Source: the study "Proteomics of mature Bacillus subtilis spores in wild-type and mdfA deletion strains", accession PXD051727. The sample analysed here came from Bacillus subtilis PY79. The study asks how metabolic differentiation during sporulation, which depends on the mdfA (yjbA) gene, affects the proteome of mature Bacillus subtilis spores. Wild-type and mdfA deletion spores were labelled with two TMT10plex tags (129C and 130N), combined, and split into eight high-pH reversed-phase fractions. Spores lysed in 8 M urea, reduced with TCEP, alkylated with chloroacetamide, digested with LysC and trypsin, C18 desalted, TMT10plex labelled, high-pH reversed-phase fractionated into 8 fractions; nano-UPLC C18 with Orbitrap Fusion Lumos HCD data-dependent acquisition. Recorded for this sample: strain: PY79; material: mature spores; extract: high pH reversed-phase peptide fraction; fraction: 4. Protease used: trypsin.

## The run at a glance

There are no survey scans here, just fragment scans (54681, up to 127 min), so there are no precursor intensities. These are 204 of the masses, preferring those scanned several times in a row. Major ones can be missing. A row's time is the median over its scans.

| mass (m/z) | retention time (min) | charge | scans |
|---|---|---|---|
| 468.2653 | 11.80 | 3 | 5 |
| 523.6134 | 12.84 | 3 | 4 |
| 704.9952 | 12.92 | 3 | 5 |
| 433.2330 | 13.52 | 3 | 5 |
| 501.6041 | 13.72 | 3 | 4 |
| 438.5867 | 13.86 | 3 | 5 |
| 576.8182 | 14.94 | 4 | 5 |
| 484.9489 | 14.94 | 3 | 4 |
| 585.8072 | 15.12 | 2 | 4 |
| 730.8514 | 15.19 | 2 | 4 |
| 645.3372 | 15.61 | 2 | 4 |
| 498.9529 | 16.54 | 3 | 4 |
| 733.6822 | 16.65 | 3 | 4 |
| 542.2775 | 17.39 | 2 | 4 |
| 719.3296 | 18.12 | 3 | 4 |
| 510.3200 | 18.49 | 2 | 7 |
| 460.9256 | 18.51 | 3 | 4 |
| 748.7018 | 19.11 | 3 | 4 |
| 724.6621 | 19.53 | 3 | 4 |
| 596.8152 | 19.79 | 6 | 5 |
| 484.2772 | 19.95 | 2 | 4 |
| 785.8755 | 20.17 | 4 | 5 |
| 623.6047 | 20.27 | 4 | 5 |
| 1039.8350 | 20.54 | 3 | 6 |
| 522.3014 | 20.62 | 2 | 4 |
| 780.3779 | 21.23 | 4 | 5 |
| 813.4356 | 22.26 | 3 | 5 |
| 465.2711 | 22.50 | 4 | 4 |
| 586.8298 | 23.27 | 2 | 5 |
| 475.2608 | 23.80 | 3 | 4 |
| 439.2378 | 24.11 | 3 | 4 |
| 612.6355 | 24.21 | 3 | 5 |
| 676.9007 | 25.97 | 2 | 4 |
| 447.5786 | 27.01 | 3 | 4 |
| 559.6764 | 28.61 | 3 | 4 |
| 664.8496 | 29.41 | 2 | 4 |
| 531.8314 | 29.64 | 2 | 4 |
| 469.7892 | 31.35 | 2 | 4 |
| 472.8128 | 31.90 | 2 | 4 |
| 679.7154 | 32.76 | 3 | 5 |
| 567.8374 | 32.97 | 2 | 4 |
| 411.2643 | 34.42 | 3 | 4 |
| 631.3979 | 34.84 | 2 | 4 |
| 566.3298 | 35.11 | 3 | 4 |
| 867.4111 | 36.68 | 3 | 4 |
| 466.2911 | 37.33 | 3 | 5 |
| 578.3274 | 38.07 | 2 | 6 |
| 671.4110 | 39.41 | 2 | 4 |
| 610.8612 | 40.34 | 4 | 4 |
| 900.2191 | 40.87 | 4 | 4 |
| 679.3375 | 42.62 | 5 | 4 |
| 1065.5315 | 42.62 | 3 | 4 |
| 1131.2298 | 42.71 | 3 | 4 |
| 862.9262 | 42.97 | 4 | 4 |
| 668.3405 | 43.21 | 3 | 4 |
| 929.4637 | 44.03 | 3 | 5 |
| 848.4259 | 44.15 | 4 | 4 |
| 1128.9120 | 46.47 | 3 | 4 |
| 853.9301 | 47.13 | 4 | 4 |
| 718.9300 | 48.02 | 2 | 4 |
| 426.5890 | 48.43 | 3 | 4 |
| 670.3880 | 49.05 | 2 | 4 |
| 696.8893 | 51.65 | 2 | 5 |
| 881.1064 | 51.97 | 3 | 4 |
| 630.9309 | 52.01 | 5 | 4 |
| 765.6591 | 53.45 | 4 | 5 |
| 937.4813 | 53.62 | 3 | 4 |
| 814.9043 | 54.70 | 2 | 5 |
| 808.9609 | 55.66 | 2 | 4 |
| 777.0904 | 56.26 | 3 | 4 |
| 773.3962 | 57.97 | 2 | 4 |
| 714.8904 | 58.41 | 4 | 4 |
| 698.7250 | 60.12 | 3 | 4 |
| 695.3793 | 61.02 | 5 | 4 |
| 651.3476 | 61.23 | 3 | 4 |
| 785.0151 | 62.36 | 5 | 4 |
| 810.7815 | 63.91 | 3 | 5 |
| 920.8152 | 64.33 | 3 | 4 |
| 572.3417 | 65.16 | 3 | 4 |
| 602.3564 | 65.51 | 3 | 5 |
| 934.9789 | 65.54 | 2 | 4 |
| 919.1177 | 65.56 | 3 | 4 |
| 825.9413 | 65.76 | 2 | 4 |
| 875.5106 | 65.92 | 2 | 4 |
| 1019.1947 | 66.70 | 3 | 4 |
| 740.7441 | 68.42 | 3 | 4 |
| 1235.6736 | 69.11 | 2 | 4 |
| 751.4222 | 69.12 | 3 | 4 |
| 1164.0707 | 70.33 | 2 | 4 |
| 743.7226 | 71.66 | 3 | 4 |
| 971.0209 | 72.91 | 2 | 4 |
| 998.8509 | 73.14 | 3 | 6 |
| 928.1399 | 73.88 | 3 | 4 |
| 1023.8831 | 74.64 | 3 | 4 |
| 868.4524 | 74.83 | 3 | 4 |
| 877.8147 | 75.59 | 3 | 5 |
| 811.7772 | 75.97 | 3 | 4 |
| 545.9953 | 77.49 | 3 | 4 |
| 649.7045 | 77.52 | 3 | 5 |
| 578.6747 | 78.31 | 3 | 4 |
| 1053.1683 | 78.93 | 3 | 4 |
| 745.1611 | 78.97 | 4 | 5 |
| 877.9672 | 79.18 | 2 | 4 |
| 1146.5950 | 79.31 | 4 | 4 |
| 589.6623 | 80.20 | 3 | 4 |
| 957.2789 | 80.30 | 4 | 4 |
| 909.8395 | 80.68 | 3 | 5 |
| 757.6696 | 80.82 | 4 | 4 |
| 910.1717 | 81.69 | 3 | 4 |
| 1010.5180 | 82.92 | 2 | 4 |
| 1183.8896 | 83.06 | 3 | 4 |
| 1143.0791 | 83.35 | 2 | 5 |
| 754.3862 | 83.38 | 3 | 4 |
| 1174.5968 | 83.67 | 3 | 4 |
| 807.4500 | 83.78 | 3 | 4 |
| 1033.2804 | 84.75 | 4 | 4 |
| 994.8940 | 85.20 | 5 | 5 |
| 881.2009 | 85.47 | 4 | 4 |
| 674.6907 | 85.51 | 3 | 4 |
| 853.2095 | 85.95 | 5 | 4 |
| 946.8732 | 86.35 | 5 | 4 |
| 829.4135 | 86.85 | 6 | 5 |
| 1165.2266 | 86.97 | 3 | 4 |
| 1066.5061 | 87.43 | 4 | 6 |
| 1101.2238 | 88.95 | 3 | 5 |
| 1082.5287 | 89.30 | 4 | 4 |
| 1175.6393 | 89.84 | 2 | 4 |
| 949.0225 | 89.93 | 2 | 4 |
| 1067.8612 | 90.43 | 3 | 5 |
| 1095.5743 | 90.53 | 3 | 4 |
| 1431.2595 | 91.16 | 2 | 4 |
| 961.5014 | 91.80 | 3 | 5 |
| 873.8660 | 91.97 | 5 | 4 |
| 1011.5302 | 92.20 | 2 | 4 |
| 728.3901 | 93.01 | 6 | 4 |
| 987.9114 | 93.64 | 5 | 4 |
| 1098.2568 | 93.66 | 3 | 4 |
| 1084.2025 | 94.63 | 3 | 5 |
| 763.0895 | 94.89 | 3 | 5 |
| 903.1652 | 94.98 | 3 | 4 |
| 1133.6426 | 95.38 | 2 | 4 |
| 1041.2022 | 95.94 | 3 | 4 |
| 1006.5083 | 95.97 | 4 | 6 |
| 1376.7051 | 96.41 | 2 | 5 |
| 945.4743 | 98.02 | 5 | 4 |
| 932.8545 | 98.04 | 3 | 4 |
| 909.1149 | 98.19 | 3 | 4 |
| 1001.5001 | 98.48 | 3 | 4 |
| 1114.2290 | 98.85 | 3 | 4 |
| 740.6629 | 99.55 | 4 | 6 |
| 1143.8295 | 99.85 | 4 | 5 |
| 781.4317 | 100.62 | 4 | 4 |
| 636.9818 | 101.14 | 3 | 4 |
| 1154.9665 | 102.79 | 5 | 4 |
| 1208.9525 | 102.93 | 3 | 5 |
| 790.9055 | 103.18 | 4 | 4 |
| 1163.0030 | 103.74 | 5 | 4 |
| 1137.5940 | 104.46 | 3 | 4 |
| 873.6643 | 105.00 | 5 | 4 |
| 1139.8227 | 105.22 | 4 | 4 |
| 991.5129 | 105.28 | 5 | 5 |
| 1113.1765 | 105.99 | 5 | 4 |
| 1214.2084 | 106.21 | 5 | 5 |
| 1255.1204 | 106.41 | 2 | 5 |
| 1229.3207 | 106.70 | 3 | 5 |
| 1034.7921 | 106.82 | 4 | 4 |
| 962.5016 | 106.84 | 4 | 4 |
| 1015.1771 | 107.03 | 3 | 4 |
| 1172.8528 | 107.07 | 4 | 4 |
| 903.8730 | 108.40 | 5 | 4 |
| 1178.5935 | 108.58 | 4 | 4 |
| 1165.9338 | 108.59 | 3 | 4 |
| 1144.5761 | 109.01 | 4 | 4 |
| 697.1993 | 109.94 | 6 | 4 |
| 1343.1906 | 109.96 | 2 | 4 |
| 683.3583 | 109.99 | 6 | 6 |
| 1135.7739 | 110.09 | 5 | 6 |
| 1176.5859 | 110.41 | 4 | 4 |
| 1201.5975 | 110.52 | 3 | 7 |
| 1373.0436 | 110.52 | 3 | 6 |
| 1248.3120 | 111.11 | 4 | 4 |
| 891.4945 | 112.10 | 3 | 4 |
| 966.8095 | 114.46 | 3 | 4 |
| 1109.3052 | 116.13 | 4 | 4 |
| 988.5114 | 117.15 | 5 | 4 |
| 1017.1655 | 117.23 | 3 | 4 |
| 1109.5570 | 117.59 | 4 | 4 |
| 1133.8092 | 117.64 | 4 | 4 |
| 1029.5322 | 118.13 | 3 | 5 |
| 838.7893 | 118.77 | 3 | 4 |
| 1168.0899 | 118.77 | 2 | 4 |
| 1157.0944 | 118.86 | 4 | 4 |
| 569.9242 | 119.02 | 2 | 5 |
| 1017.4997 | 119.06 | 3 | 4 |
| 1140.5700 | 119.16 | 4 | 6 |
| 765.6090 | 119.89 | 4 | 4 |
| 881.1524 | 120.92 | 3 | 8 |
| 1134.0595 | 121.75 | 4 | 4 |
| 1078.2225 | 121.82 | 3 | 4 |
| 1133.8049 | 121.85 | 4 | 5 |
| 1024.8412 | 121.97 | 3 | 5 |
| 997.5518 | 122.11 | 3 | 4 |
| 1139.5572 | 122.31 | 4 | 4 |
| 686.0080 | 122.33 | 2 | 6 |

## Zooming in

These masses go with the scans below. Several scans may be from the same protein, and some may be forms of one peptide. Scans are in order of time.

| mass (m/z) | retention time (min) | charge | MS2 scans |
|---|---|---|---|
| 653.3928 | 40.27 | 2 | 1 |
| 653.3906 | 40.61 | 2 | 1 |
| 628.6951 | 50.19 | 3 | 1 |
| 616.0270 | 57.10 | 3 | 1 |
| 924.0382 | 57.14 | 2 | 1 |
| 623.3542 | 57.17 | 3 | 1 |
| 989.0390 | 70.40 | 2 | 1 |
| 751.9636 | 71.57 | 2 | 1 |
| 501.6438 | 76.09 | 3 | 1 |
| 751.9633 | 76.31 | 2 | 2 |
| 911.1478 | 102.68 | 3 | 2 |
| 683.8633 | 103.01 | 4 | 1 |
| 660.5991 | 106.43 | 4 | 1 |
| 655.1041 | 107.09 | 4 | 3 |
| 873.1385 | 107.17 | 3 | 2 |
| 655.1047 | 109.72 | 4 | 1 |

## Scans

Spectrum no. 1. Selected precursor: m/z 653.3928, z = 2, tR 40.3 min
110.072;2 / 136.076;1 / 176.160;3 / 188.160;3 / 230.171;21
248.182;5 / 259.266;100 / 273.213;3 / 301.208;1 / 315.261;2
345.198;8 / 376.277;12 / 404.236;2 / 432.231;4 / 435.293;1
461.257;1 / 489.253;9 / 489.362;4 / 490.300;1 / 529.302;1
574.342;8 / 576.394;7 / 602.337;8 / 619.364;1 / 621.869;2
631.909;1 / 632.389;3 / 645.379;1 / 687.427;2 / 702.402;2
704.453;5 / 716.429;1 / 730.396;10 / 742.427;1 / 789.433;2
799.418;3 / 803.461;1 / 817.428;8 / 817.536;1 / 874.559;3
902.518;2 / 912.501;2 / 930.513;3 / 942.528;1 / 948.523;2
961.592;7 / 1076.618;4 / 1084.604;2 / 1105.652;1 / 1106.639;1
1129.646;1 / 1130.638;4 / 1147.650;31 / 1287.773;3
Sequence: [TMT6plex]-DSGIQSLK[TMT6plex]
Match confidence: 99%
Source protein: Arginine-binding extracellular protein ArtP (artP, P54535)
Fragment matches: 376.277 -> y(1) | 489.362 -> y(2) | 576.394 -> y(3) | 704.453 -> y(4) | 817.536 -> y(5) | 874.559 -> y(6) | 961.592 -> y(7) | 345.198 -> b(1) | 432.231 -> b(2) | 489.253 -> b(3) | 602.337 -> b(4) | 730.396 -> b(5) | 817.428 -> b(6) | 930.513 -> b(7) | 687.427 -> y(4)-NH3 | 799.418 -> b(6)-H2O | 912.501 -> b(7)-H2O | 404.236 -> a(2) | 461.257 -> a(3) | 574.342 -> a(4) | 702.402 -> a(5) | 789.433 -> a(6) | 902.518 -> a(7) | 230.171 -> intact tag

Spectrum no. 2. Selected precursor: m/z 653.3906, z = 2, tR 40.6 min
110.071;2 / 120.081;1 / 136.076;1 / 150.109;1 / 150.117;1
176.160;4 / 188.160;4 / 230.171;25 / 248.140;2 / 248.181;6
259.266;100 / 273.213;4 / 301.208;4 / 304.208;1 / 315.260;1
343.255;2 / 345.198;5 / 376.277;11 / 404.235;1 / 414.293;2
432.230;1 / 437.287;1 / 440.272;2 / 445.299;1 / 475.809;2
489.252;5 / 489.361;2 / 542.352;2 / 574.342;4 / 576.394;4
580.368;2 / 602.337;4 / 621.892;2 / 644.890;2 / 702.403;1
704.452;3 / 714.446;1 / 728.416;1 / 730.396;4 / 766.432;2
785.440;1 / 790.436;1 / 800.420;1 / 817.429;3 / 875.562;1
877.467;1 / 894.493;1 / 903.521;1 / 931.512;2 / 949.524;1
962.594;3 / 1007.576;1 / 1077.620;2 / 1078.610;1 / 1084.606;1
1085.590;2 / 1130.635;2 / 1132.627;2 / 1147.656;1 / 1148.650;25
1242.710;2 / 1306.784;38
Same precursor as scan 1 and at about the same time. Recurring here: scan 1's b(3), b(4), b(5), b(6), y(1), y(2), y(3) and y(4).
Sequence: [TMT6plex]-DSGIQSLK[TMT6plex]
Match confidence: 90%
Source protein: Arginine-binding extracellular protein ArtP (artP, P54535)
Fragment matches: 376.277 -> y(1) | 489.361 -> y(2) | 576.394 -> y(3) | 704.452 -> y(4) | 345.198 -> b(1) | 432.230 -> b(2) | 489.252 -> b(3) | 602.337 -> b(4) | 730.396 -> b(5) | 817.429 -> b(6) | 404.235 -> a(2) | 574.342 -> a(4) | 702.403 -> a(5) | 230.171 -> intact tag

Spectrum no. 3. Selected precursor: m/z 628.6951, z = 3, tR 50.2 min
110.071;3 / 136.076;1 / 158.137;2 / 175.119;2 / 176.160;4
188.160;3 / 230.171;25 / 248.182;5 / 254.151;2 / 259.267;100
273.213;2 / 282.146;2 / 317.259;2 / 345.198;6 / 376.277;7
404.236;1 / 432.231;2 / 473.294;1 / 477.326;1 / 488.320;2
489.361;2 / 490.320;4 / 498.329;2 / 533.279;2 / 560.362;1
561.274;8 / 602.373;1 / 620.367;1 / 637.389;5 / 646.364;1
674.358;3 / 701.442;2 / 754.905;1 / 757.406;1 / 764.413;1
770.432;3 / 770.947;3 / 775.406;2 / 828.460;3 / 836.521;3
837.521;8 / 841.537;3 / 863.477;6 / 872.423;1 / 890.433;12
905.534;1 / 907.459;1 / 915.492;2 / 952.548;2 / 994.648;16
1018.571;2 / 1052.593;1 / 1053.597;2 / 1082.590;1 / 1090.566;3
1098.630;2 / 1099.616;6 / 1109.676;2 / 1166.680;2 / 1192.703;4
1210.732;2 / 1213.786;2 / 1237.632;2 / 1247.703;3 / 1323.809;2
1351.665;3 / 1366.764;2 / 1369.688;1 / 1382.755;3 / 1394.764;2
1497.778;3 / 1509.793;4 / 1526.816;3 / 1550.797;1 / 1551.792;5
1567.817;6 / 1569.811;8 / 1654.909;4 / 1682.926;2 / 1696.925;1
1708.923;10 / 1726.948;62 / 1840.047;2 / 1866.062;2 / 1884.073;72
Sequence: [TMT6plex]-DSELTDK[TMT6plex]FNK[TMT6plex]
Match confidence: 99%
Source protein: Arginine-binding extracellular protein ArtP (artP, P54535)
Fragment matches: 376.277 -> y(1) | 490.320 -> y(2) | 637.389 -> y(3) | 994.648 -> y(4) | 1109.676 -> y(5) | 1210.732 -> y(6) | 1323.809 -> y(7) | 345.198 -> b(1) | 432.231 -> b(2) | 561.274 -> b(3) | 674.358 -> b(4) | 775.406 -> b(5) | 890.433 -> b(6) | 1247.703 -> b(7) | 1394.764 -> b(8) | 754.905 -> b(9)^2 | 473.294 -> y(2)-NH3 | 620.367 -> y(3)-NH3 | 1192.703 -> y(6)-H2O | 872.423 -> b(6)-H2O | 404.236 -> a(2) | 533.279 -> a(3) | 646.364 -> a(4) | 1366.764 -> a(8) | 1884.073 -> precursor | 230.171 -> intact tag
Looks chimeric with: [TMT6plex]-ISAGPDLISR [z=2] - 175.119 -> y(1) | 488.320 -> y(4) | 770.432 -> b(6) | 828.460 -> y(8) | 915.492 -> y(9)

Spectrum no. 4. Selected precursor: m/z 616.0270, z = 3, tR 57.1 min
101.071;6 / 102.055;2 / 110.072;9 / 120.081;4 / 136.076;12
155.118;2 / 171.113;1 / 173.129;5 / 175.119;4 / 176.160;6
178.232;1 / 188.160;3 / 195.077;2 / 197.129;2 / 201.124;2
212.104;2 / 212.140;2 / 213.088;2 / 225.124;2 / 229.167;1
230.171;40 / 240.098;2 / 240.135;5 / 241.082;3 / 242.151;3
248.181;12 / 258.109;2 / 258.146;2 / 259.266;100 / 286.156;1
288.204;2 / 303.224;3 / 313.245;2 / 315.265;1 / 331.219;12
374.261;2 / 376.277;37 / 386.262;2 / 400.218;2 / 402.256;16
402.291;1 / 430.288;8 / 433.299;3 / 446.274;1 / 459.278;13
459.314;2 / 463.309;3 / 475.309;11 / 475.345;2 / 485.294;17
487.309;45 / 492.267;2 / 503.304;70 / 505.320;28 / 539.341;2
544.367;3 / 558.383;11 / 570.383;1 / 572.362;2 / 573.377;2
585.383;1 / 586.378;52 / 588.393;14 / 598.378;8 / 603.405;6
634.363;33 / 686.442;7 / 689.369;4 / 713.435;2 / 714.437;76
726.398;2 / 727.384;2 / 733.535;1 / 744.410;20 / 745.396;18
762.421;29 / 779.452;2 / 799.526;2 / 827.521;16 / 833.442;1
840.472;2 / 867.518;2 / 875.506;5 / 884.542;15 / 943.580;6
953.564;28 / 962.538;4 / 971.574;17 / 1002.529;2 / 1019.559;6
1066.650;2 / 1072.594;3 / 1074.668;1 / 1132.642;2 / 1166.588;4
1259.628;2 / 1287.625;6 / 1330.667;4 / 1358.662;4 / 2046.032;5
Sequence: [TMT6plex]-TVGVQLGSIQEEK[TMT6plex]
Match confidence: 99%
Source protein: Arginine-binding extracellular protein ArtP (artP, P54535)
Fragment matches: 376.277 -> y(1) | 505.320 -> y(2) | 634.363 -> y(3) | 762.421 -> y(4) | 875.506 -> y(5) | 962.538 -> y(6) | 1019.559 -> y(7) | 1132.642 -> y(8) | 331.219 -> b(1) | 430.288 -> b(2) | 487.309 -> b(3) | 586.378 -> b(4) | 714.437 -> b(5) | 827.521 -> b(6) | 884.542 -> b(7) | 971.574 -> b(8) | 744.410 -> y(4)-H2O | 745.396 -> y(4)-NH3 | 1002.529 -> y(7)-NH3 | 867.518 -> b(7)-NH3 | 953.564 -> b(8)-H2O | 1066.650 -> b(9)-H2O | 303.224 -> a(1) | 402.291 -> a(2) | 459.314 -> a(3) | 558.383 -> a(4) | 686.442 -> a(5) | 799.526 -> a(6) | 943.580 -> a(8) | 171.113 -> int. LG | 173.129 -> int. SI-CO | 201.124 -> int. SI | 240.098 -> int. QE-H2O | 240.135 -> int. LGS-H2O | 242.151 -> int. QL | 258.109 -> int. QE | 258.146 -> int. LGS | 101.071 -> immonium Q | 102.055 -> immonium E | 230.171 -> intact tag

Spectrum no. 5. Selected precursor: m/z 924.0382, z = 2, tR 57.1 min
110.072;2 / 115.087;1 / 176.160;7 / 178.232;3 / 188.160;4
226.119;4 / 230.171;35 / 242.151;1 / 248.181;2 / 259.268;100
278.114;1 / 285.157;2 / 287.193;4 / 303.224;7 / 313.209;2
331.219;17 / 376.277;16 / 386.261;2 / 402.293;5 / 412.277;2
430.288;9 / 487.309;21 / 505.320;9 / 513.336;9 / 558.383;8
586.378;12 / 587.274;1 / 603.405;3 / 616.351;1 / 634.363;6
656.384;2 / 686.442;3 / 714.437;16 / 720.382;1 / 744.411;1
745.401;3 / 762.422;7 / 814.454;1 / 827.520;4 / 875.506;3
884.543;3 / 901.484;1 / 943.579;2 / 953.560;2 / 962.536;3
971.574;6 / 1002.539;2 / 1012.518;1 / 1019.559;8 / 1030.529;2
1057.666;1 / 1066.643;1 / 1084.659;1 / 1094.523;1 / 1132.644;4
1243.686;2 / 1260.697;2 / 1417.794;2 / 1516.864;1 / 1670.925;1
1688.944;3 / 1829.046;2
Sequence: [TMT6plex]-TVGVQLGSIQEEK[TMT6plex] isolated at M+1
Match confidence: 99%
Source protein: Arginine-binding extracellular protein ArtP (artP, P54535)
Fragment matches: 376.277 -> y(1) | 505.320 -> y(2) | 634.363 -> y(3) | 762.422 -> y(4) | 875.506 -> y(5) | 962.536 -> y(6) | 1019.559 -> y(7) | 1132.644 -> y(8) | 1260.697 -> y(9) | 331.219 -> b(1) | 430.288 -> b(2) | 487.309 -> b(3) | 586.378 -> b(4) | 714.437 -> b(5) | 827.520 -> b(6) | 884.543 -> b(7) | 971.574 -> b(8) | 1084.659 -> b(9) | 616.351 -> y(3)-H2O | 744.411 -> y(4)-H2O | 745.401 -> y(4)-NH3 | 1002.539 -> y(7)-NH3 | 1243.686 -> y(9)-NH3 | 412.277 -> b(2)-H2O | 953.560 -> b(8)-H2O | 1066.643 -> b(9)-H2O | 303.224 -> a(1) | 402.293 -> a(2) | 558.383 -> a(4) | 686.442 -> a(5) | 943.579 -> a(8) | 242.151 -> int. QL | 285.157 -> int. GVQ | 230.171 -> intact tag

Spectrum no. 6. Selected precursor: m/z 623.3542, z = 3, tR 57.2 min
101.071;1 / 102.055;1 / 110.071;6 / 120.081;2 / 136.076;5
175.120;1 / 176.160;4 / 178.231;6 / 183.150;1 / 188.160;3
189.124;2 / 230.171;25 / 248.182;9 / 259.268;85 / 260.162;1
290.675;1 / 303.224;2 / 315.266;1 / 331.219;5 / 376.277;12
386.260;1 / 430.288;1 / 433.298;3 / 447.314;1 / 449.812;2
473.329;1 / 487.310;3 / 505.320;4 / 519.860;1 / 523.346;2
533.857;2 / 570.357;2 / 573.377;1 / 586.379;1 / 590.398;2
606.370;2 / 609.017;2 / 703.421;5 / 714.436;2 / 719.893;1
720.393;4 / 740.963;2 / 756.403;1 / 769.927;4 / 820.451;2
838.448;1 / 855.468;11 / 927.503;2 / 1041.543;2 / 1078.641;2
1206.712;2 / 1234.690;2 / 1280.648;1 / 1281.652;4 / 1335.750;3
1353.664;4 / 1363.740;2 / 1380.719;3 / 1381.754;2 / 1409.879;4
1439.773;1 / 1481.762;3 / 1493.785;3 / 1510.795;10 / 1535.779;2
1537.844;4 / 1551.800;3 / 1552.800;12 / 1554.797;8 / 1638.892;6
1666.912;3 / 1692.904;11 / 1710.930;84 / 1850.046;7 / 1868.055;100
Sequence: [TMT6plex]-TVGVQLGSIQEEK[TMT6plex] + a sodium ion in place of a proton (+21.982 Da) (site open)
Match confidence: 40%
Source protein: Arginine-binding extracellular protein ArtP (artP, P54535), if the peptide is right
Fragment matches: 376.277 -> y(1) | 505.320 -> y(2) | 1041.543 -> y(7) | 1381.754 -> y(10) | 719.893 -> y(11)^2 | 1537.844 -> y(12) | 331.219 -> b(1) | 430.288 -> b(2) | 487.310 -> b(3) | 586.379 -> b(4) | 714.436 -> b(5) | 1363.740 -> b(11) | 303.224 -> a(1) | 1335.750 -> a(11) | 1868.055 -> precursor | 101.071 -> immonium Q | 102.055 -> immonium E | 230.171 -> intact tag

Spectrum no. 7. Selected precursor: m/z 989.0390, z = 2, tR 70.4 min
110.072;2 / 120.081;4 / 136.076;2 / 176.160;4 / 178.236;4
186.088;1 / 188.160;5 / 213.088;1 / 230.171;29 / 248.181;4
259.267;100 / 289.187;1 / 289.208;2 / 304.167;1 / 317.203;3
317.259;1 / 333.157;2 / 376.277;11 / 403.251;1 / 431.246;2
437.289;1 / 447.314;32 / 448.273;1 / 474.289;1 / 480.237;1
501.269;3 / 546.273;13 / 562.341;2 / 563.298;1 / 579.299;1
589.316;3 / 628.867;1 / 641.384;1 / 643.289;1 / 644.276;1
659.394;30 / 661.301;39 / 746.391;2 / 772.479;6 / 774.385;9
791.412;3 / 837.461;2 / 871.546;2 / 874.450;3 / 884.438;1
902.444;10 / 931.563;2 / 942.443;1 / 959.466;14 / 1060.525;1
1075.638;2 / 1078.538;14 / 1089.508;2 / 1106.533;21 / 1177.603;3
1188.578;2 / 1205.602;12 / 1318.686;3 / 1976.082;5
Sequence: [TMT6plex]-SNDDLQGFVIPDAK[TMT6plex]
Match confidence: 99%
Source protein: Arginine-binding extracellular protein ArtP (artP, P54535)
Fragment matches: 376.277 -> y(1) | 447.314 -> y(2) | 562.341 -> y(3) | 659.394 -> y(4) | 772.479 -> y(5) | 871.546 -> y(6) | 1075.638 -> y(8) | 317.203 -> b(1) | 431.246 -> b(2) | 546.273 -> b(3) | 661.301 -> b(4) | 774.385 -> b(5) | 902.444 -> b(6) | 959.466 -> b(7) | 1106.533 -> b(8) | 1205.602 -> b(9) | 1318.686 -> b(10) | 641.384 -> y(4)-H2O | 643.289 -> b(4)-H2O | 644.276 -> b(4)-NH3 | 884.438 -> b(6)-H2O | 942.443 -> b(7)-NH3 | 1089.508 -> b(8)-NH3 | 1188.578 -> b(9)-NH3 | 289.208 -> a(1) | 403.251 -> a(2) | 746.391 -> a(5) | 874.450 -> a(6) | 1078.538 -> a(8) | 1177.603 -> a(9) | 186.088 -> int. QG | 213.088 -> int. PD | 304.167 -> int. GFV | 333.157 -> int. QGF | 120.081 -> immonium F | 230.171 -> intact tag

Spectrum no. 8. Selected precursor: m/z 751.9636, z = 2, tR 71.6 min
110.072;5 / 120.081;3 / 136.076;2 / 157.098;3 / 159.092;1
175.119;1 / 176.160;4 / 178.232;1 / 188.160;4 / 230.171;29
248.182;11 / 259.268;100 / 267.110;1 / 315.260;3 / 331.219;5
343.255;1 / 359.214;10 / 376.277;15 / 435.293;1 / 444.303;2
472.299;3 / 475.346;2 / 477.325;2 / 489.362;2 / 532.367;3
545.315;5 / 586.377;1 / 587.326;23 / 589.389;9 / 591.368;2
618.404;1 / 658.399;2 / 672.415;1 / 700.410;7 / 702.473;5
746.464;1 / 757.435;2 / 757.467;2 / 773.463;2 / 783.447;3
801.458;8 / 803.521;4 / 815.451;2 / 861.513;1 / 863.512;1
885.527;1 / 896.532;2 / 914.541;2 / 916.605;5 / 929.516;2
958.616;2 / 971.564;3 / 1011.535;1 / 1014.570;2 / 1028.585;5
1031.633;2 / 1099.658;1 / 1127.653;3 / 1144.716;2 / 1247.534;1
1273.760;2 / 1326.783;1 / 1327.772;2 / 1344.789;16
Sequence: [TMT6plex]-ISDLVQEIK[TMT6plex]
Match confidence: 90%
Source protein: Arginine-binding extracellular protein ArtP (artP, P54535)
Fragment matches: 376.277 -> y(1) | 489.362 -> y(2) | 618.404 -> y(3) | 746.464 -> y(4) | 958.616 -> y(6) | 343.255 -> b(1) | 545.315 -> b(3) | 658.399 -> b(4) | 757.467 -> b(5) | 885.527 -> b(6) | 1014.570 -> b(7) | 1127.653 -> b(8) | 315.260 -> a(1) | 1099.658 -> a(8) | 230.171 -> intact tag

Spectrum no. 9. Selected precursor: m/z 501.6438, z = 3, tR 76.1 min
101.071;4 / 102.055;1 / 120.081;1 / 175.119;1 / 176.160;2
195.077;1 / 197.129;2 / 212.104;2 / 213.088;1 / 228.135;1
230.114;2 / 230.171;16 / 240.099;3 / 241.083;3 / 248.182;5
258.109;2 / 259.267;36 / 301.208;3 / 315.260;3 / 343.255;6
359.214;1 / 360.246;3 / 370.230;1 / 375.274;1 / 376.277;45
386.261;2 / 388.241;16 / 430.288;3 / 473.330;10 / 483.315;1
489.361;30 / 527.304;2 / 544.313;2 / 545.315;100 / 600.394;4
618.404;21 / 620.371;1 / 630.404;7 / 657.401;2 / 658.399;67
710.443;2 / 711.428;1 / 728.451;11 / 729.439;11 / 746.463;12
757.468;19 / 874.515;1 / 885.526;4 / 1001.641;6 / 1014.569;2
The same neutral mass as scan 8, at another charge, but 5 min later. The peaks in common include scan 8's b(4), b(5), b(6), b(7), y(1), y(2), y(3) and y(4).
Sequence: [TMT6plex]-ISDLVQEIK[TMT6plex]
Match confidence: 99%
Source protein: Arginine-binding extracellular protein ArtP (artP, P54535)
Fragment matches: 376.277 -> y(1) | 489.361 -> y(2) | 618.404 -> y(3) | 746.463 -> y(4) | 343.255 -> b(1) | 430.288 -> b(2) | 545.315 -> b(3) | 658.399 -> b(4) | 757.468 -> b(5) | 885.526 -> b(6) | 1014.569 -> b(7) | 600.394 -> y(3)-H2O | 728.451 -> y(4)-H2O | 729.439 -> y(4)-NH3 | 527.304 -> b(3)-H2O | 315.260 -> a(1) | 630.404 -> a(4) | 228.135 -> int. VQ | 230.114 -> int. QE-CO | 240.099 -> int. QE-H2O | 258.109 -> int. QE | 101.071 -> immonium Q | 102.055 -> immonium E | 230.171 -> intact tag

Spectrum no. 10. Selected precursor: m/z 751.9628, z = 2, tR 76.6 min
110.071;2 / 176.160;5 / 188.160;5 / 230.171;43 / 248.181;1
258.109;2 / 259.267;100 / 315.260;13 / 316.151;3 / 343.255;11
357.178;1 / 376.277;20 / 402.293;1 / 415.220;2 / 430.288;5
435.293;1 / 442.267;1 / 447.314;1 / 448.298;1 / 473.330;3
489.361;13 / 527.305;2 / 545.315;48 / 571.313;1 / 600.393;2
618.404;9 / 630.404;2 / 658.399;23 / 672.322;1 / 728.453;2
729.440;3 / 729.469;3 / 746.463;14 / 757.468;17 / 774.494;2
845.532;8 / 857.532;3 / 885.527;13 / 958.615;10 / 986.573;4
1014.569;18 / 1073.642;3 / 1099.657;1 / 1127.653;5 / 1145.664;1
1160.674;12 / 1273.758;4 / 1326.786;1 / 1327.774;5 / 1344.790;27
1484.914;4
The same neutral mass as scan 9, at another charge and at about the same time. The peaks in common include scan 9's b(4), b(5), b(6), b(7), y(1), y(2), y(3) and y(4).
Sequence: [TMT6plex]-ISDLVQEIK[TMT6plex]
Match confidence: 99%
Source protein: Arginine-binding extracellular protein ArtP (artP, P54535)
Fragment matches: 376.277 -> y(1) | 489.361 -> y(2) | 618.404 -> y(3) | 746.463 -> y(4) | 845.532 -> y(5) | 958.615 -> y(6) | 1073.642 -> y(7) | 1160.674 -> y(8) | 343.255 -> b(1) | 430.288 -> b(2) | 545.315 -> b(3) | 658.399 -> b(4) | 757.468 -> b(5) | 885.527 -> b(6) | 1014.569 -> b(7) | 1127.653 -> b(8) | 600.393 -> y(3)-H2O | 728.453 -> y(4)-H2O | 729.440 -> y(4)-NH3 | 527.305 -> b(3)-H2O | 315.260 -> a(1) | 402.293 -> a(2) | 630.404 -> a(4) | 729.469 -> a(5) | 857.532 -> a(6) | 986.573 -> a(7) | 1099.657 -> a(8) | 258.109 -> int. QE | 316.151 -> int. SDL | 357.178 -> int. VQE | 415.220 -> int. SDLV | 230.171 -> intact tag

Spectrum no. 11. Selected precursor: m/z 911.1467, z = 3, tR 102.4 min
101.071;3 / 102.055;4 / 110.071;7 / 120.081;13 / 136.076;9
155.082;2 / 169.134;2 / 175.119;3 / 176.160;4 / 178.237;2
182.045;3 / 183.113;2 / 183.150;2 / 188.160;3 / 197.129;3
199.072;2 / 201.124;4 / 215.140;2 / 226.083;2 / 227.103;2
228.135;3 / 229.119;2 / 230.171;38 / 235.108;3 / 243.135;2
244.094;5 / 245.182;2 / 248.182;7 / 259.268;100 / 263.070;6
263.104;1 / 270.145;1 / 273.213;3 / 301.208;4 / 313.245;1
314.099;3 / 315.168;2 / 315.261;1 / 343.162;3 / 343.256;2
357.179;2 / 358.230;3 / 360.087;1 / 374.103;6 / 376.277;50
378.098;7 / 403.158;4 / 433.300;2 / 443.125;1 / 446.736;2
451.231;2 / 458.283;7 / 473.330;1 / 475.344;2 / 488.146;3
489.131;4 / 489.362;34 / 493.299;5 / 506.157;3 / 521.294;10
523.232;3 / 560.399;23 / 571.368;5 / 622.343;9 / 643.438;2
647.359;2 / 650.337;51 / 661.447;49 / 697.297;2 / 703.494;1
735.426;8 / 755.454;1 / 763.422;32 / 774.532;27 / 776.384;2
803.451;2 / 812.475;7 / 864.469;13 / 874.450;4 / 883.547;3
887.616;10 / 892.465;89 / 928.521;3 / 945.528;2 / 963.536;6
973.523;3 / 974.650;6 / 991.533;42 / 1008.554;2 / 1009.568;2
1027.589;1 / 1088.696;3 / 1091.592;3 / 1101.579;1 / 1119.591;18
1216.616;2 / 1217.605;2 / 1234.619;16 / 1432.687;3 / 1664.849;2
Sequence: [TMT6plex]-AGYEIEVQDM[Oxidation]DFNSLITALK[TMT6plex]
Match confidence: 99%
Source protein: Arginine-binding extracellular protein ArtP (artP, P54535)
Fragment matches: 376.277 -> y(1) | 489.362 -> y(2) | 245.182 -> y(2)^2 | 560.399 -> y(3) | 661.447 -> y(4) | 774.532 -> y(5) | 887.616 -> y(6) | 974.650 -> y(7) | 1088.696 -> y(8) | 301.208 -> b(1) | 358.230 -> b(2) | 521.294 -> b(3) | 650.337 -> b(4) | 763.422 -> b(5) | 892.465 -> b(6) | 991.533 -> b(7) | 1119.591 -> b(8) | 1234.619 -> b(9) | 643.438 -> y(4)-H2O | 874.450 -> b(6)-H2O | 973.523 -> b(7)-H2O | 1101.579 -> b(8)-H2O | 1216.616 -> b(9)-H2O | 1432.687 -> b(11)-CH4SO | 273.213 -> a(1) | 493.299 -> a(3) | 622.343 -> a(4) | 735.426 -> a(5) | 864.469 -> a(6) | 963.536 -> a(7) | 1091.592 -> a(8) | 183.113 -> int. SL-H2O | 197.129 -> int. IT-H2O | 201.124 -> int. SL | 215.140 -> int. IT | 228.135 -> int. VQ | 229.119 -> int. EV | 235.108 -> int. DF-CO | 243.135 -> int. EI | 244.094 -> int. QD | 263.070 -> int. DM[Oxidation] | 263.104 -> int. DF | 315.168 -> int. NSL | 343.162 -> int. VQD | 357.179 -> int. EVQ | 378.098 -> int. DM[Oxidation]D | 506.157 -> int. QDM[Oxidation]D | 101.071 -> immonium Q | 102.055 -> immonium E | 120.081 -> immonium F | 136.076 -> immonium Y | 230.171 -> intact tag

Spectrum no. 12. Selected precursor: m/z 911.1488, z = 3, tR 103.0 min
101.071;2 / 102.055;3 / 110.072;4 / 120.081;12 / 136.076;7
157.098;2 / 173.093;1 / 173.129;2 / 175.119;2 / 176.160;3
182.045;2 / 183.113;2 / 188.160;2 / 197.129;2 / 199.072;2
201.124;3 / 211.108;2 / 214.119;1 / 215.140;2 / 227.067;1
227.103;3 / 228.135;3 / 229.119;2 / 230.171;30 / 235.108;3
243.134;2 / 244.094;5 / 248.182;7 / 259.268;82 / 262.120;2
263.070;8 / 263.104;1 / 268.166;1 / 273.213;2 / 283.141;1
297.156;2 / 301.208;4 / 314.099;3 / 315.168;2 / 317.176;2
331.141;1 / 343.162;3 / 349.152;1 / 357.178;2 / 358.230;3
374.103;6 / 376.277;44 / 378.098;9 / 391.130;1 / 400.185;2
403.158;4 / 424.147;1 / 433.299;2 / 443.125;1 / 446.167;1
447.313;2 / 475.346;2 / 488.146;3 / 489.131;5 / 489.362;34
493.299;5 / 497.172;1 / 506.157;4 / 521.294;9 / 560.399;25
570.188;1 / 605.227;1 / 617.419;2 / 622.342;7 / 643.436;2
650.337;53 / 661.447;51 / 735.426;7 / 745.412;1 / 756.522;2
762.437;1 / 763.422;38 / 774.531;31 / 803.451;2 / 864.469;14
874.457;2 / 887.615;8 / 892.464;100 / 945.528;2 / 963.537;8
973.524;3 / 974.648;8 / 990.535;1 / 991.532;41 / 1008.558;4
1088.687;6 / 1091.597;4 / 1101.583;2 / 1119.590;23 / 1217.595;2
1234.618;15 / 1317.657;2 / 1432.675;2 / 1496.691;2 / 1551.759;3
The same precursor as scan 11. Shared peaks include that scan's y(1), y(2), y(3), y(4), y(5), y(6), y(7) and y(8).
Sequence: [TMT6plex]-AGYEIEVQDM[Oxidation]DFNSLITALK[TMT6plex]
Match confidence: 99%
Source protein: Arginine-binding extracellular protein ArtP (artP, P54535)
Fragment matches: 376.277 -> y(1) | 489.362 -> y(2) | 560.399 -> y(3) | 661.447 -> y(4) | 774.531 -> y(5) | 887.615 -> y(6) | 974.648 -> y(7) | 1088.687 -> y(8) | 301.208 -> b(1) | 358.230 -> b(2) | 521.294 -> b(3) | 650.337 -> b(4) | 763.422 -> b(5) | 892.464 -> b(6) | 991.532 -> b(7) | 1119.590 -> b(8) | 1234.618 -> b(9) | 1496.691 -> b(11) | 643.436 -> y(4)-H2O | 756.522 -> y(5)-H2O | 745.412 -> b(5)-H2O | 874.457 -> b(6)-H2O | 973.524 -> b(7)-H2O | 1101.583 -> b(8)-H2O | 1217.595 -> b(9)-NH3 | 1317.657 -> b(10)-CH4SO | 1432.675 -> b(11)-CH4SO | 273.213 -> a(1) | 493.299 -> a(3) | 622.342 -> a(4) | 735.426 -> a(5) | 864.469 -> a(6) | 963.537 -> a(7) | 1091.597 -> a(8) | 173.093 -> int. TA | 173.129 -> int. SL-CO | 183.113 -> int. SL-H2O | 197.129 -> int. IT-H2O | 201.124 -> int. SL | 211.108 -> int. EV-H2O | 215.140 -> int. IT | 228.135 -> int. VQ | 229.119 -> int. EV | 235.108 -> int. DF-CO | 243.134 -> int. EI | 244.094 -> int. QD | 262.120 -> int. FN | 263.070 -> int. DM[Oxidation] | 263.104 -> int. DF | 297.156 -> int. NSL-H2O | 315.168 -> int. NSL | 331.141 -> int. FNS-H2O | 343.162 -> int. VQD | 349.152 -> int. FNS | 357.178 -> int. EVQ | 378.098 -> int. DM[Oxidation]D | 391.130 -> int. QDM[Oxidation] | 506.157 -> int. QDM[Oxidation]D | 101.071 -> immonium Q | 102.055 -> immonium E | 120.081 -> immonium F | 136.076 -> immonium Y | 230.171 -> intact tag

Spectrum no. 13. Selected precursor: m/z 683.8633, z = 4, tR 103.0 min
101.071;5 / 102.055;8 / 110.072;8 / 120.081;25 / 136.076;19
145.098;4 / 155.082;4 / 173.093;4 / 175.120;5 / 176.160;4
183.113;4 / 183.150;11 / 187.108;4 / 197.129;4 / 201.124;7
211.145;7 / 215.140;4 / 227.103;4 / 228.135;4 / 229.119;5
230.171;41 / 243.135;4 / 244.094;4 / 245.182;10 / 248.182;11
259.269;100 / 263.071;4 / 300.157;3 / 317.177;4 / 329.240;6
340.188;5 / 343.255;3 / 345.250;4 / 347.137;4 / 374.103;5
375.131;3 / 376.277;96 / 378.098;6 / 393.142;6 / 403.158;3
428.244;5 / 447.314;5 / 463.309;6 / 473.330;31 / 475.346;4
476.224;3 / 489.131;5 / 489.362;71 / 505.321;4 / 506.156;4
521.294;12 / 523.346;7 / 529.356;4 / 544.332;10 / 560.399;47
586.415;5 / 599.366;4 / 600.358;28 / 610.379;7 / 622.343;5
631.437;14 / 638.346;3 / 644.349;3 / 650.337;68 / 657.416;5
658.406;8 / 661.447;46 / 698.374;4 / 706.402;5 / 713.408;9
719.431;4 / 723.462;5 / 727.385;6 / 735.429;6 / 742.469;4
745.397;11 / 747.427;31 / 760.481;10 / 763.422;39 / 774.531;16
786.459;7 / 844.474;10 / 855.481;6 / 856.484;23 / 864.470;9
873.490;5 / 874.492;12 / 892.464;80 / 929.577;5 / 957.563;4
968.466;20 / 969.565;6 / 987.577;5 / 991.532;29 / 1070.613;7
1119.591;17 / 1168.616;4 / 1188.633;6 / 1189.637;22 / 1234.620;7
Sequence: [TMT6plex]-AGYEIEVQDM[Oxidation]DFNSLITALK[TMT6plex] isolated at M+1
Match confidence: 95%
Source protein: Arginine-binding extracellular protein ArtP (artP, P54535)
Fragment matches: 376.277 -> y(1) | 489.362 -> y(2) | 245.182 -> y(2)^2 | 560.399 -> y(3) | 661.447 -> y(4) | 774.531 -> y(5) | 521.294 -> b(3) | 650.337 -> b(4) | 763.422 -> b(5) | 892.464 -> b(6) | 991.532 -> b(7) | 1119.591 -> b(8) | 1234.620 -> b(9) | 622.343 -> a(4) | 735.429 -> a(5) | 864.470 -> a(6) | 145.098 -> int. TA-CO | 155.082 -> int. TA-H2O | 173.093 -> int. TA | 183.113 -> int. SL-H2O | 197.129 -> int. IT-H2O | 201.124 -> int. SL | 215.140 -> int. IT | 228.135 -> int. VQ | 229.119 -> int. EV | 243.135 -> int. EI | 244.094 -> int. QD | 263.071 -> int. DM[Oxidation] | 378.098 -> int. DM[Oxidation]D | 506.156 -> int. QDM[Oxidation]D | 101.071 -> immonium Q | 102.055 -> immonium E | 120.081 -> immonium F | 136.076 -> immonium Y | 230.171 -> intact tag

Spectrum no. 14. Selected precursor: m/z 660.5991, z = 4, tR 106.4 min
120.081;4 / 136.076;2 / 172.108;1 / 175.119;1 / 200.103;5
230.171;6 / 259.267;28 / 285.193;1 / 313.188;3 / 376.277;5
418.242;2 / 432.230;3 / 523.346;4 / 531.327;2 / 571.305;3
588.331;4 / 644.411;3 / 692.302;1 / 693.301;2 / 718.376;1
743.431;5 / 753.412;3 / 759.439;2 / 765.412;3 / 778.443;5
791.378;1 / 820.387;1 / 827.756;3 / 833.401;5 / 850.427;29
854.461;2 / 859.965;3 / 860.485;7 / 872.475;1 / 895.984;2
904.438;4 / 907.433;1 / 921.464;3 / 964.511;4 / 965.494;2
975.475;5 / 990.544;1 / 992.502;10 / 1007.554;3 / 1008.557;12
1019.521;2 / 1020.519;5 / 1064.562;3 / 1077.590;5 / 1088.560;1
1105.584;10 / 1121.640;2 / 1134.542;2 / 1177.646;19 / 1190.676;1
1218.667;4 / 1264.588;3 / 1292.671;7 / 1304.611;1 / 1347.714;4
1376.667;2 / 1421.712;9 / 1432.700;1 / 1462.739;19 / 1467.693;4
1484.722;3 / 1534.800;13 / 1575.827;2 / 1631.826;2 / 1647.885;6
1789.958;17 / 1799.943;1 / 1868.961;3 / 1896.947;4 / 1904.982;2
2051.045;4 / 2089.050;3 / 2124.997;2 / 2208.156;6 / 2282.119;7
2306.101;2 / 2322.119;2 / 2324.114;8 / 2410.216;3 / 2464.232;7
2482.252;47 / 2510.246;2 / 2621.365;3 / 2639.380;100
Sequence: [TMT6plex]-SDRFDAAIIEDIVAEGYFK[TMT6plex] with a sodium ion in place of a proton (+21.982 Da) (unlocalised)
Match confidence: 90%
Source protein: Arginine-binding extracellular protein ArtP (artP, P54535)
Fragment matches: 376.277 -> y(1) | 523.346 -> y(2) | 743.431 -> y(4) | 965.494 -> y(6) | 1064.562 -> y(7) | 1177.646 -> y(8) | 1292.671 -> y(9) | 1421.712 -> y(10) | 1534.800 -> y(11) | 1647.885 -> y(12) | 859.965 -> y(13)^2 | 1789.958 -> y(14) | 1904.982 -> y(15) | 2208.156 -> y(17) | 432.230 -> b(2) | 588.331 -> b(3) | 850.427 -> b(5) | 921.464 -> b(6) | 992.502 -> b(7) | 1105.584 -> b(8) | 1218.667 -> b(9) | 1347.714 -> b(10) | 1462.739 -> b(11) | 1575.827 -> b(12) | 1896.947 -> b(15) | 571.305 -> b(3)-NH3 | 718.376 -> b(4)-NH3 | 833.401 -> b(5)-NH3 | 904.438 -> b(6)-NH3 | 975.475 -> b(7)-NH3 | 1088.560 -> b(8)-NH3 | 964.511 -> a(7) | 1077.590 -> a(8) | 1190.676 -> a(9) | 1868.961 -> a(15) | 2639.380 -> precursor | 120.081 -> immonium F | 136.076 -> immonium Y | 230.171 -> intact tag

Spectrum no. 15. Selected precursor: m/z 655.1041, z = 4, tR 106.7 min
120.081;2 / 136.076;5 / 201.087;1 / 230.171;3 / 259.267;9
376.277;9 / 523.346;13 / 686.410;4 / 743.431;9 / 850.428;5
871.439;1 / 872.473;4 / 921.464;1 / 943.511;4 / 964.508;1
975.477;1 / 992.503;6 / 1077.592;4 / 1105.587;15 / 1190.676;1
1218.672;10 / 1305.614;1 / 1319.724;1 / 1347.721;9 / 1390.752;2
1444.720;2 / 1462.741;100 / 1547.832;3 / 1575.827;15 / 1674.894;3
Compared with scan 14, the neutral mass is about 21.98 Da lighter. Shared peaks include scan 14's b(8), b(9), b(10), b(11), b(12), y(1), y(2) and y(4). Shifted by that mass: scan 14's y(6) to 943.511.
Sequence: [TMT6plex]-SDRFDAAIIEDIVAEGYFK[TMT6plex]
Match confidence: 99%
Source protein: Arginine-binding extracellular protein ArtP (artP, P54535)
Fragment matches: 376.277 -> y(1) | 523.346 -> y(2) | 686.410 -> y(3) | 743.431 -> y(4) | 872.473 -> y(5) | 943.511 -> y(6) | 850.428 -> b(5) | 921.464 -> b(6) | 992.503 -> b(7) | 1105.587 -> b(8) | 1218.672 -> b(9) | 1347.721 -> b(10) | 1462.741 -> b(11) | 1575.827 -> b(12) | 1674.894 -> b(13) | 975.477 -> b(7)-NH3 | 1444.720 -> b(11)-H2O | 964.508 -> a(7) | 1077.592 -> a(8) | 1190.676 -> a(9) | 1319.724 -> a(10) | 1547.832 -> a(12) | 201.087 -> int. AE | 120.081 -> immonium F | 136.076 -> immonium Y | 230.171 -> intact tag

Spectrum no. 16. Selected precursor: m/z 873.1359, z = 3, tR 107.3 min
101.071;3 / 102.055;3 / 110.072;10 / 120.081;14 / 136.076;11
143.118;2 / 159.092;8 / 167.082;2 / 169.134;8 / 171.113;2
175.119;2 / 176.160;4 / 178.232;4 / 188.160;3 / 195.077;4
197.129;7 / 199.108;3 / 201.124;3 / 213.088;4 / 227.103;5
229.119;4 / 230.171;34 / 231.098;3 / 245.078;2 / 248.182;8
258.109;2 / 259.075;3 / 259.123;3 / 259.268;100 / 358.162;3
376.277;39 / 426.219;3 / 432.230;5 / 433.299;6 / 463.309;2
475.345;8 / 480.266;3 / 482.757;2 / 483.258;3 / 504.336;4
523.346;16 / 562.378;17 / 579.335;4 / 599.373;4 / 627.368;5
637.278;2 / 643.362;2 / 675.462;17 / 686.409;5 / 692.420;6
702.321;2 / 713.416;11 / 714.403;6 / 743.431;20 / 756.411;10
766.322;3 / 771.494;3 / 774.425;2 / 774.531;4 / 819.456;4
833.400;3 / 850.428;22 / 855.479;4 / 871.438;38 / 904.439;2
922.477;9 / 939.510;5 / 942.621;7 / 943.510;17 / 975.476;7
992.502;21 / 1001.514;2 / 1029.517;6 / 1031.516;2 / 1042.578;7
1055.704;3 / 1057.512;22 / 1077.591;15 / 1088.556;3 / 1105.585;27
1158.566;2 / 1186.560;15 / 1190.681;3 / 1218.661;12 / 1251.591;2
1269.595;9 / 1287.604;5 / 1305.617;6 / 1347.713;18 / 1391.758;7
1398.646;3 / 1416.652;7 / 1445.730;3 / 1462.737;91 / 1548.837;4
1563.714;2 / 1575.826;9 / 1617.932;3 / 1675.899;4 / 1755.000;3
Same neutral mass as scan 15, at another charge. Recurring here: scan 15's b(10), b(11), b(12), y(1), y(2), y(3), y(4) and y(6).
Sequence: [TMT6plex]-SDRFDAAIIEDIVAEGYFK[TMT6plex]
Match confidence: 99%
Source protein: Arginine-binding extracellular protein ArtP (artP, P54535)
Fragment matches: 376.277 -> y(1) | 523.346 -> y(2) | 686.409 -> y(3) | 743.431 -> y(4) | 943.510 -> y(6) | 1042.578 -> y(7) | 432.230 -> b(2) | 850.428 -> b(5) | 992.502 -> b(7) | 1105.585 -> b(8) | 1218.661 -> b(9) | 1347.713 -> b(10) | 1462.737 -> b(11) | 1575.826 -> b(12) | 833.400 -> b(5)-NH3 | 904.439 -> b(6)-NH3 | 975.476 -> b(7)-NH3 | 1088.556 -> b(8)-NH3 | 1077.591 -> a(8) | 1190.681 -> a(9) | 258.109 -> int. DAA | 358.162 -> int. IED | 102.055 -> immonium E | 120.081 -> immonium F | 136.076 -> immonium Y | 230.171 -> intact tag

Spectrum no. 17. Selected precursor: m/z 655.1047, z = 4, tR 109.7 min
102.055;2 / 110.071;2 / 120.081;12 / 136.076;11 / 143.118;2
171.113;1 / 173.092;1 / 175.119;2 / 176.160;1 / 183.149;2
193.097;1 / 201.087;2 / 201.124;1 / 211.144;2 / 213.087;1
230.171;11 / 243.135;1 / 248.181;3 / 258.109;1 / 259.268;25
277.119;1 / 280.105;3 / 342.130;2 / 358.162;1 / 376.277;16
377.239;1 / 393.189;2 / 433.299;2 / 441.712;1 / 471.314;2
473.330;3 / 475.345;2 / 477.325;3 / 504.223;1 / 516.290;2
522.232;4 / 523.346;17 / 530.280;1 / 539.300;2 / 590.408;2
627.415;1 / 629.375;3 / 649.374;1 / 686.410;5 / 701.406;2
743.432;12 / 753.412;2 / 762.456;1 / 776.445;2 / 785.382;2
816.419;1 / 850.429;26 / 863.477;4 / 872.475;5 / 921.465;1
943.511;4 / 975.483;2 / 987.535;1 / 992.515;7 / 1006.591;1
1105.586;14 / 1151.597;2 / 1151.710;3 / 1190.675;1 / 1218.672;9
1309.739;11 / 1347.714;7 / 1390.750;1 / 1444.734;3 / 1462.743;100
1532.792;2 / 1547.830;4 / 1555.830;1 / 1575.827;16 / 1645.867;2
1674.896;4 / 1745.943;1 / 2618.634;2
The same precursor as scan 15, but 3 min later. Recurring here: that scan's b(12), b(13), y(1), y(2), y(3), y(4), y(5) and y(6).
Sequence: [TMT6plex]-SDRFDAAIIEDIVAEGYFK[TMT6plex]
Match confidence: 99%
Source protein: Arginine-binding extracellular protein ArtP (artP, P54535)
Fragment matches: 376.277 -> y(1) | 523.346 -> y(2) | 686.410 -> y(3) | 743.432 -> y(4) | 872.475 -> y(5) | 943.511 -> y(6) | 850.429 -> b(5) | 921.465 -> b(6) | 1105.586 -> b(8) | 1218.672 -> b(9) | 1347.714 -> b(10) | 1462.743 -> b(11) | 1575.827 -> b(12) | 1674.896 -> b(13) | 1745.943 -> b(14) | 975.483 -> b(7)-NH3 | 1444.734 -> b(11)-H2O | 1190.675 -> a(9) | 1547.830 -> a(12) | 143.118 -> int. VA-CO | 171.113 -> int. VA | 173.092 -> int. AE-CO | 201.087 -> int. AE | 243.135 -> int. IE | 258.109 -> int. DAA | 358.162 -> int. IED | 102.055 -> immonium E | 120.081 -> immonium F | 136.076 -> immonium Y | 230.171 -> intact tag

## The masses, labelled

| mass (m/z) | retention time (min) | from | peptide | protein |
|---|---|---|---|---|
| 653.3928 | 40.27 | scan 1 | [TMT6plex]-DSGIQSLK[TMT6plex] | artP |
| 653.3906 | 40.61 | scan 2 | [TMT6plex]-DSGIQSLK[TMT6plex] | artP |
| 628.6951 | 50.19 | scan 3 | [TMT6plex]-DSELTDK[TMT6plex]FNK[TMT6plex] | artP |
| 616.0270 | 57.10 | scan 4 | [TMT6plex]-TVGVQLGSIQEEK[TMT6plex] | artP |
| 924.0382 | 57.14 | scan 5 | [TMT6plex]-TVGVQLGSIQEEK[TMT6plex] isolated at M+1 | artP |
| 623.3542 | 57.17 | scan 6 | [TMT6plex]-TVGVQLGSIQEEK[TMT6plex] and a sodium ion in place of a proton (+21.982 Da), position not fixed by the fragments (only a guess) | artP, if the peptide is right |
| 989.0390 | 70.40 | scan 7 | [TMT6plex]-SNDDLQGFVIPDAK[TMT6plex] | artP |
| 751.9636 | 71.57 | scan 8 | [TMT6plex]-ISDLVQEIK[TMT6plex] | artP |
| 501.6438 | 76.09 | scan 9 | [TMT6plex]-ISDLVQEIK[TMT6plex] | artP |
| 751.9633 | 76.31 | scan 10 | [TMT6plex]-ISDLVQEIK[TMT6plex] | artP |
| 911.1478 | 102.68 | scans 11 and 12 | [TMT6plex]-AGYEIEVQDM[Oxidation]DFNSLITALK[TMT6plex] | artP |
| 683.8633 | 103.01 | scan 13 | [TMT6plex]-AGYEIEVQDM[Oxidation]DFNSLITALK[TMT6plex] isolated at M+1 | artP |
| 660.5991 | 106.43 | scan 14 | [TMT6plex]-SDRFDAAIIEDIVAEGYFK[TMT6plex], carrying a sodium ion in place of a proton (+21.982 Da) at an undetermined site | artP |
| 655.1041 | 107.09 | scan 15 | [TMT6plex]-SDRFDAAIIEDIVAEGYFK[TMT6plex] | artP |
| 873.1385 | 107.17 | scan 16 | [TMT6plex]-SDRFDAAIIEDIVAEGYFK[TMT6plex] | artP |
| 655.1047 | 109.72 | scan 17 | [TMT6plex]-SDRFDAAIIEDIVAEGYFK[TMT6plex] | artP |

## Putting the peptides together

- Scans 1, 2, 3, 4, 5, 7, 8, 9, 10, 11, 12, 13, 14, 15, 16 and 17: 7 peptides of Arginine-binding extracellular protein ArtP (artP, P54535). These scans cover residues 68-87, 126-133, 139-151, 169-210 and 223-232 of its 255 residues. Scan 6 may belong here too.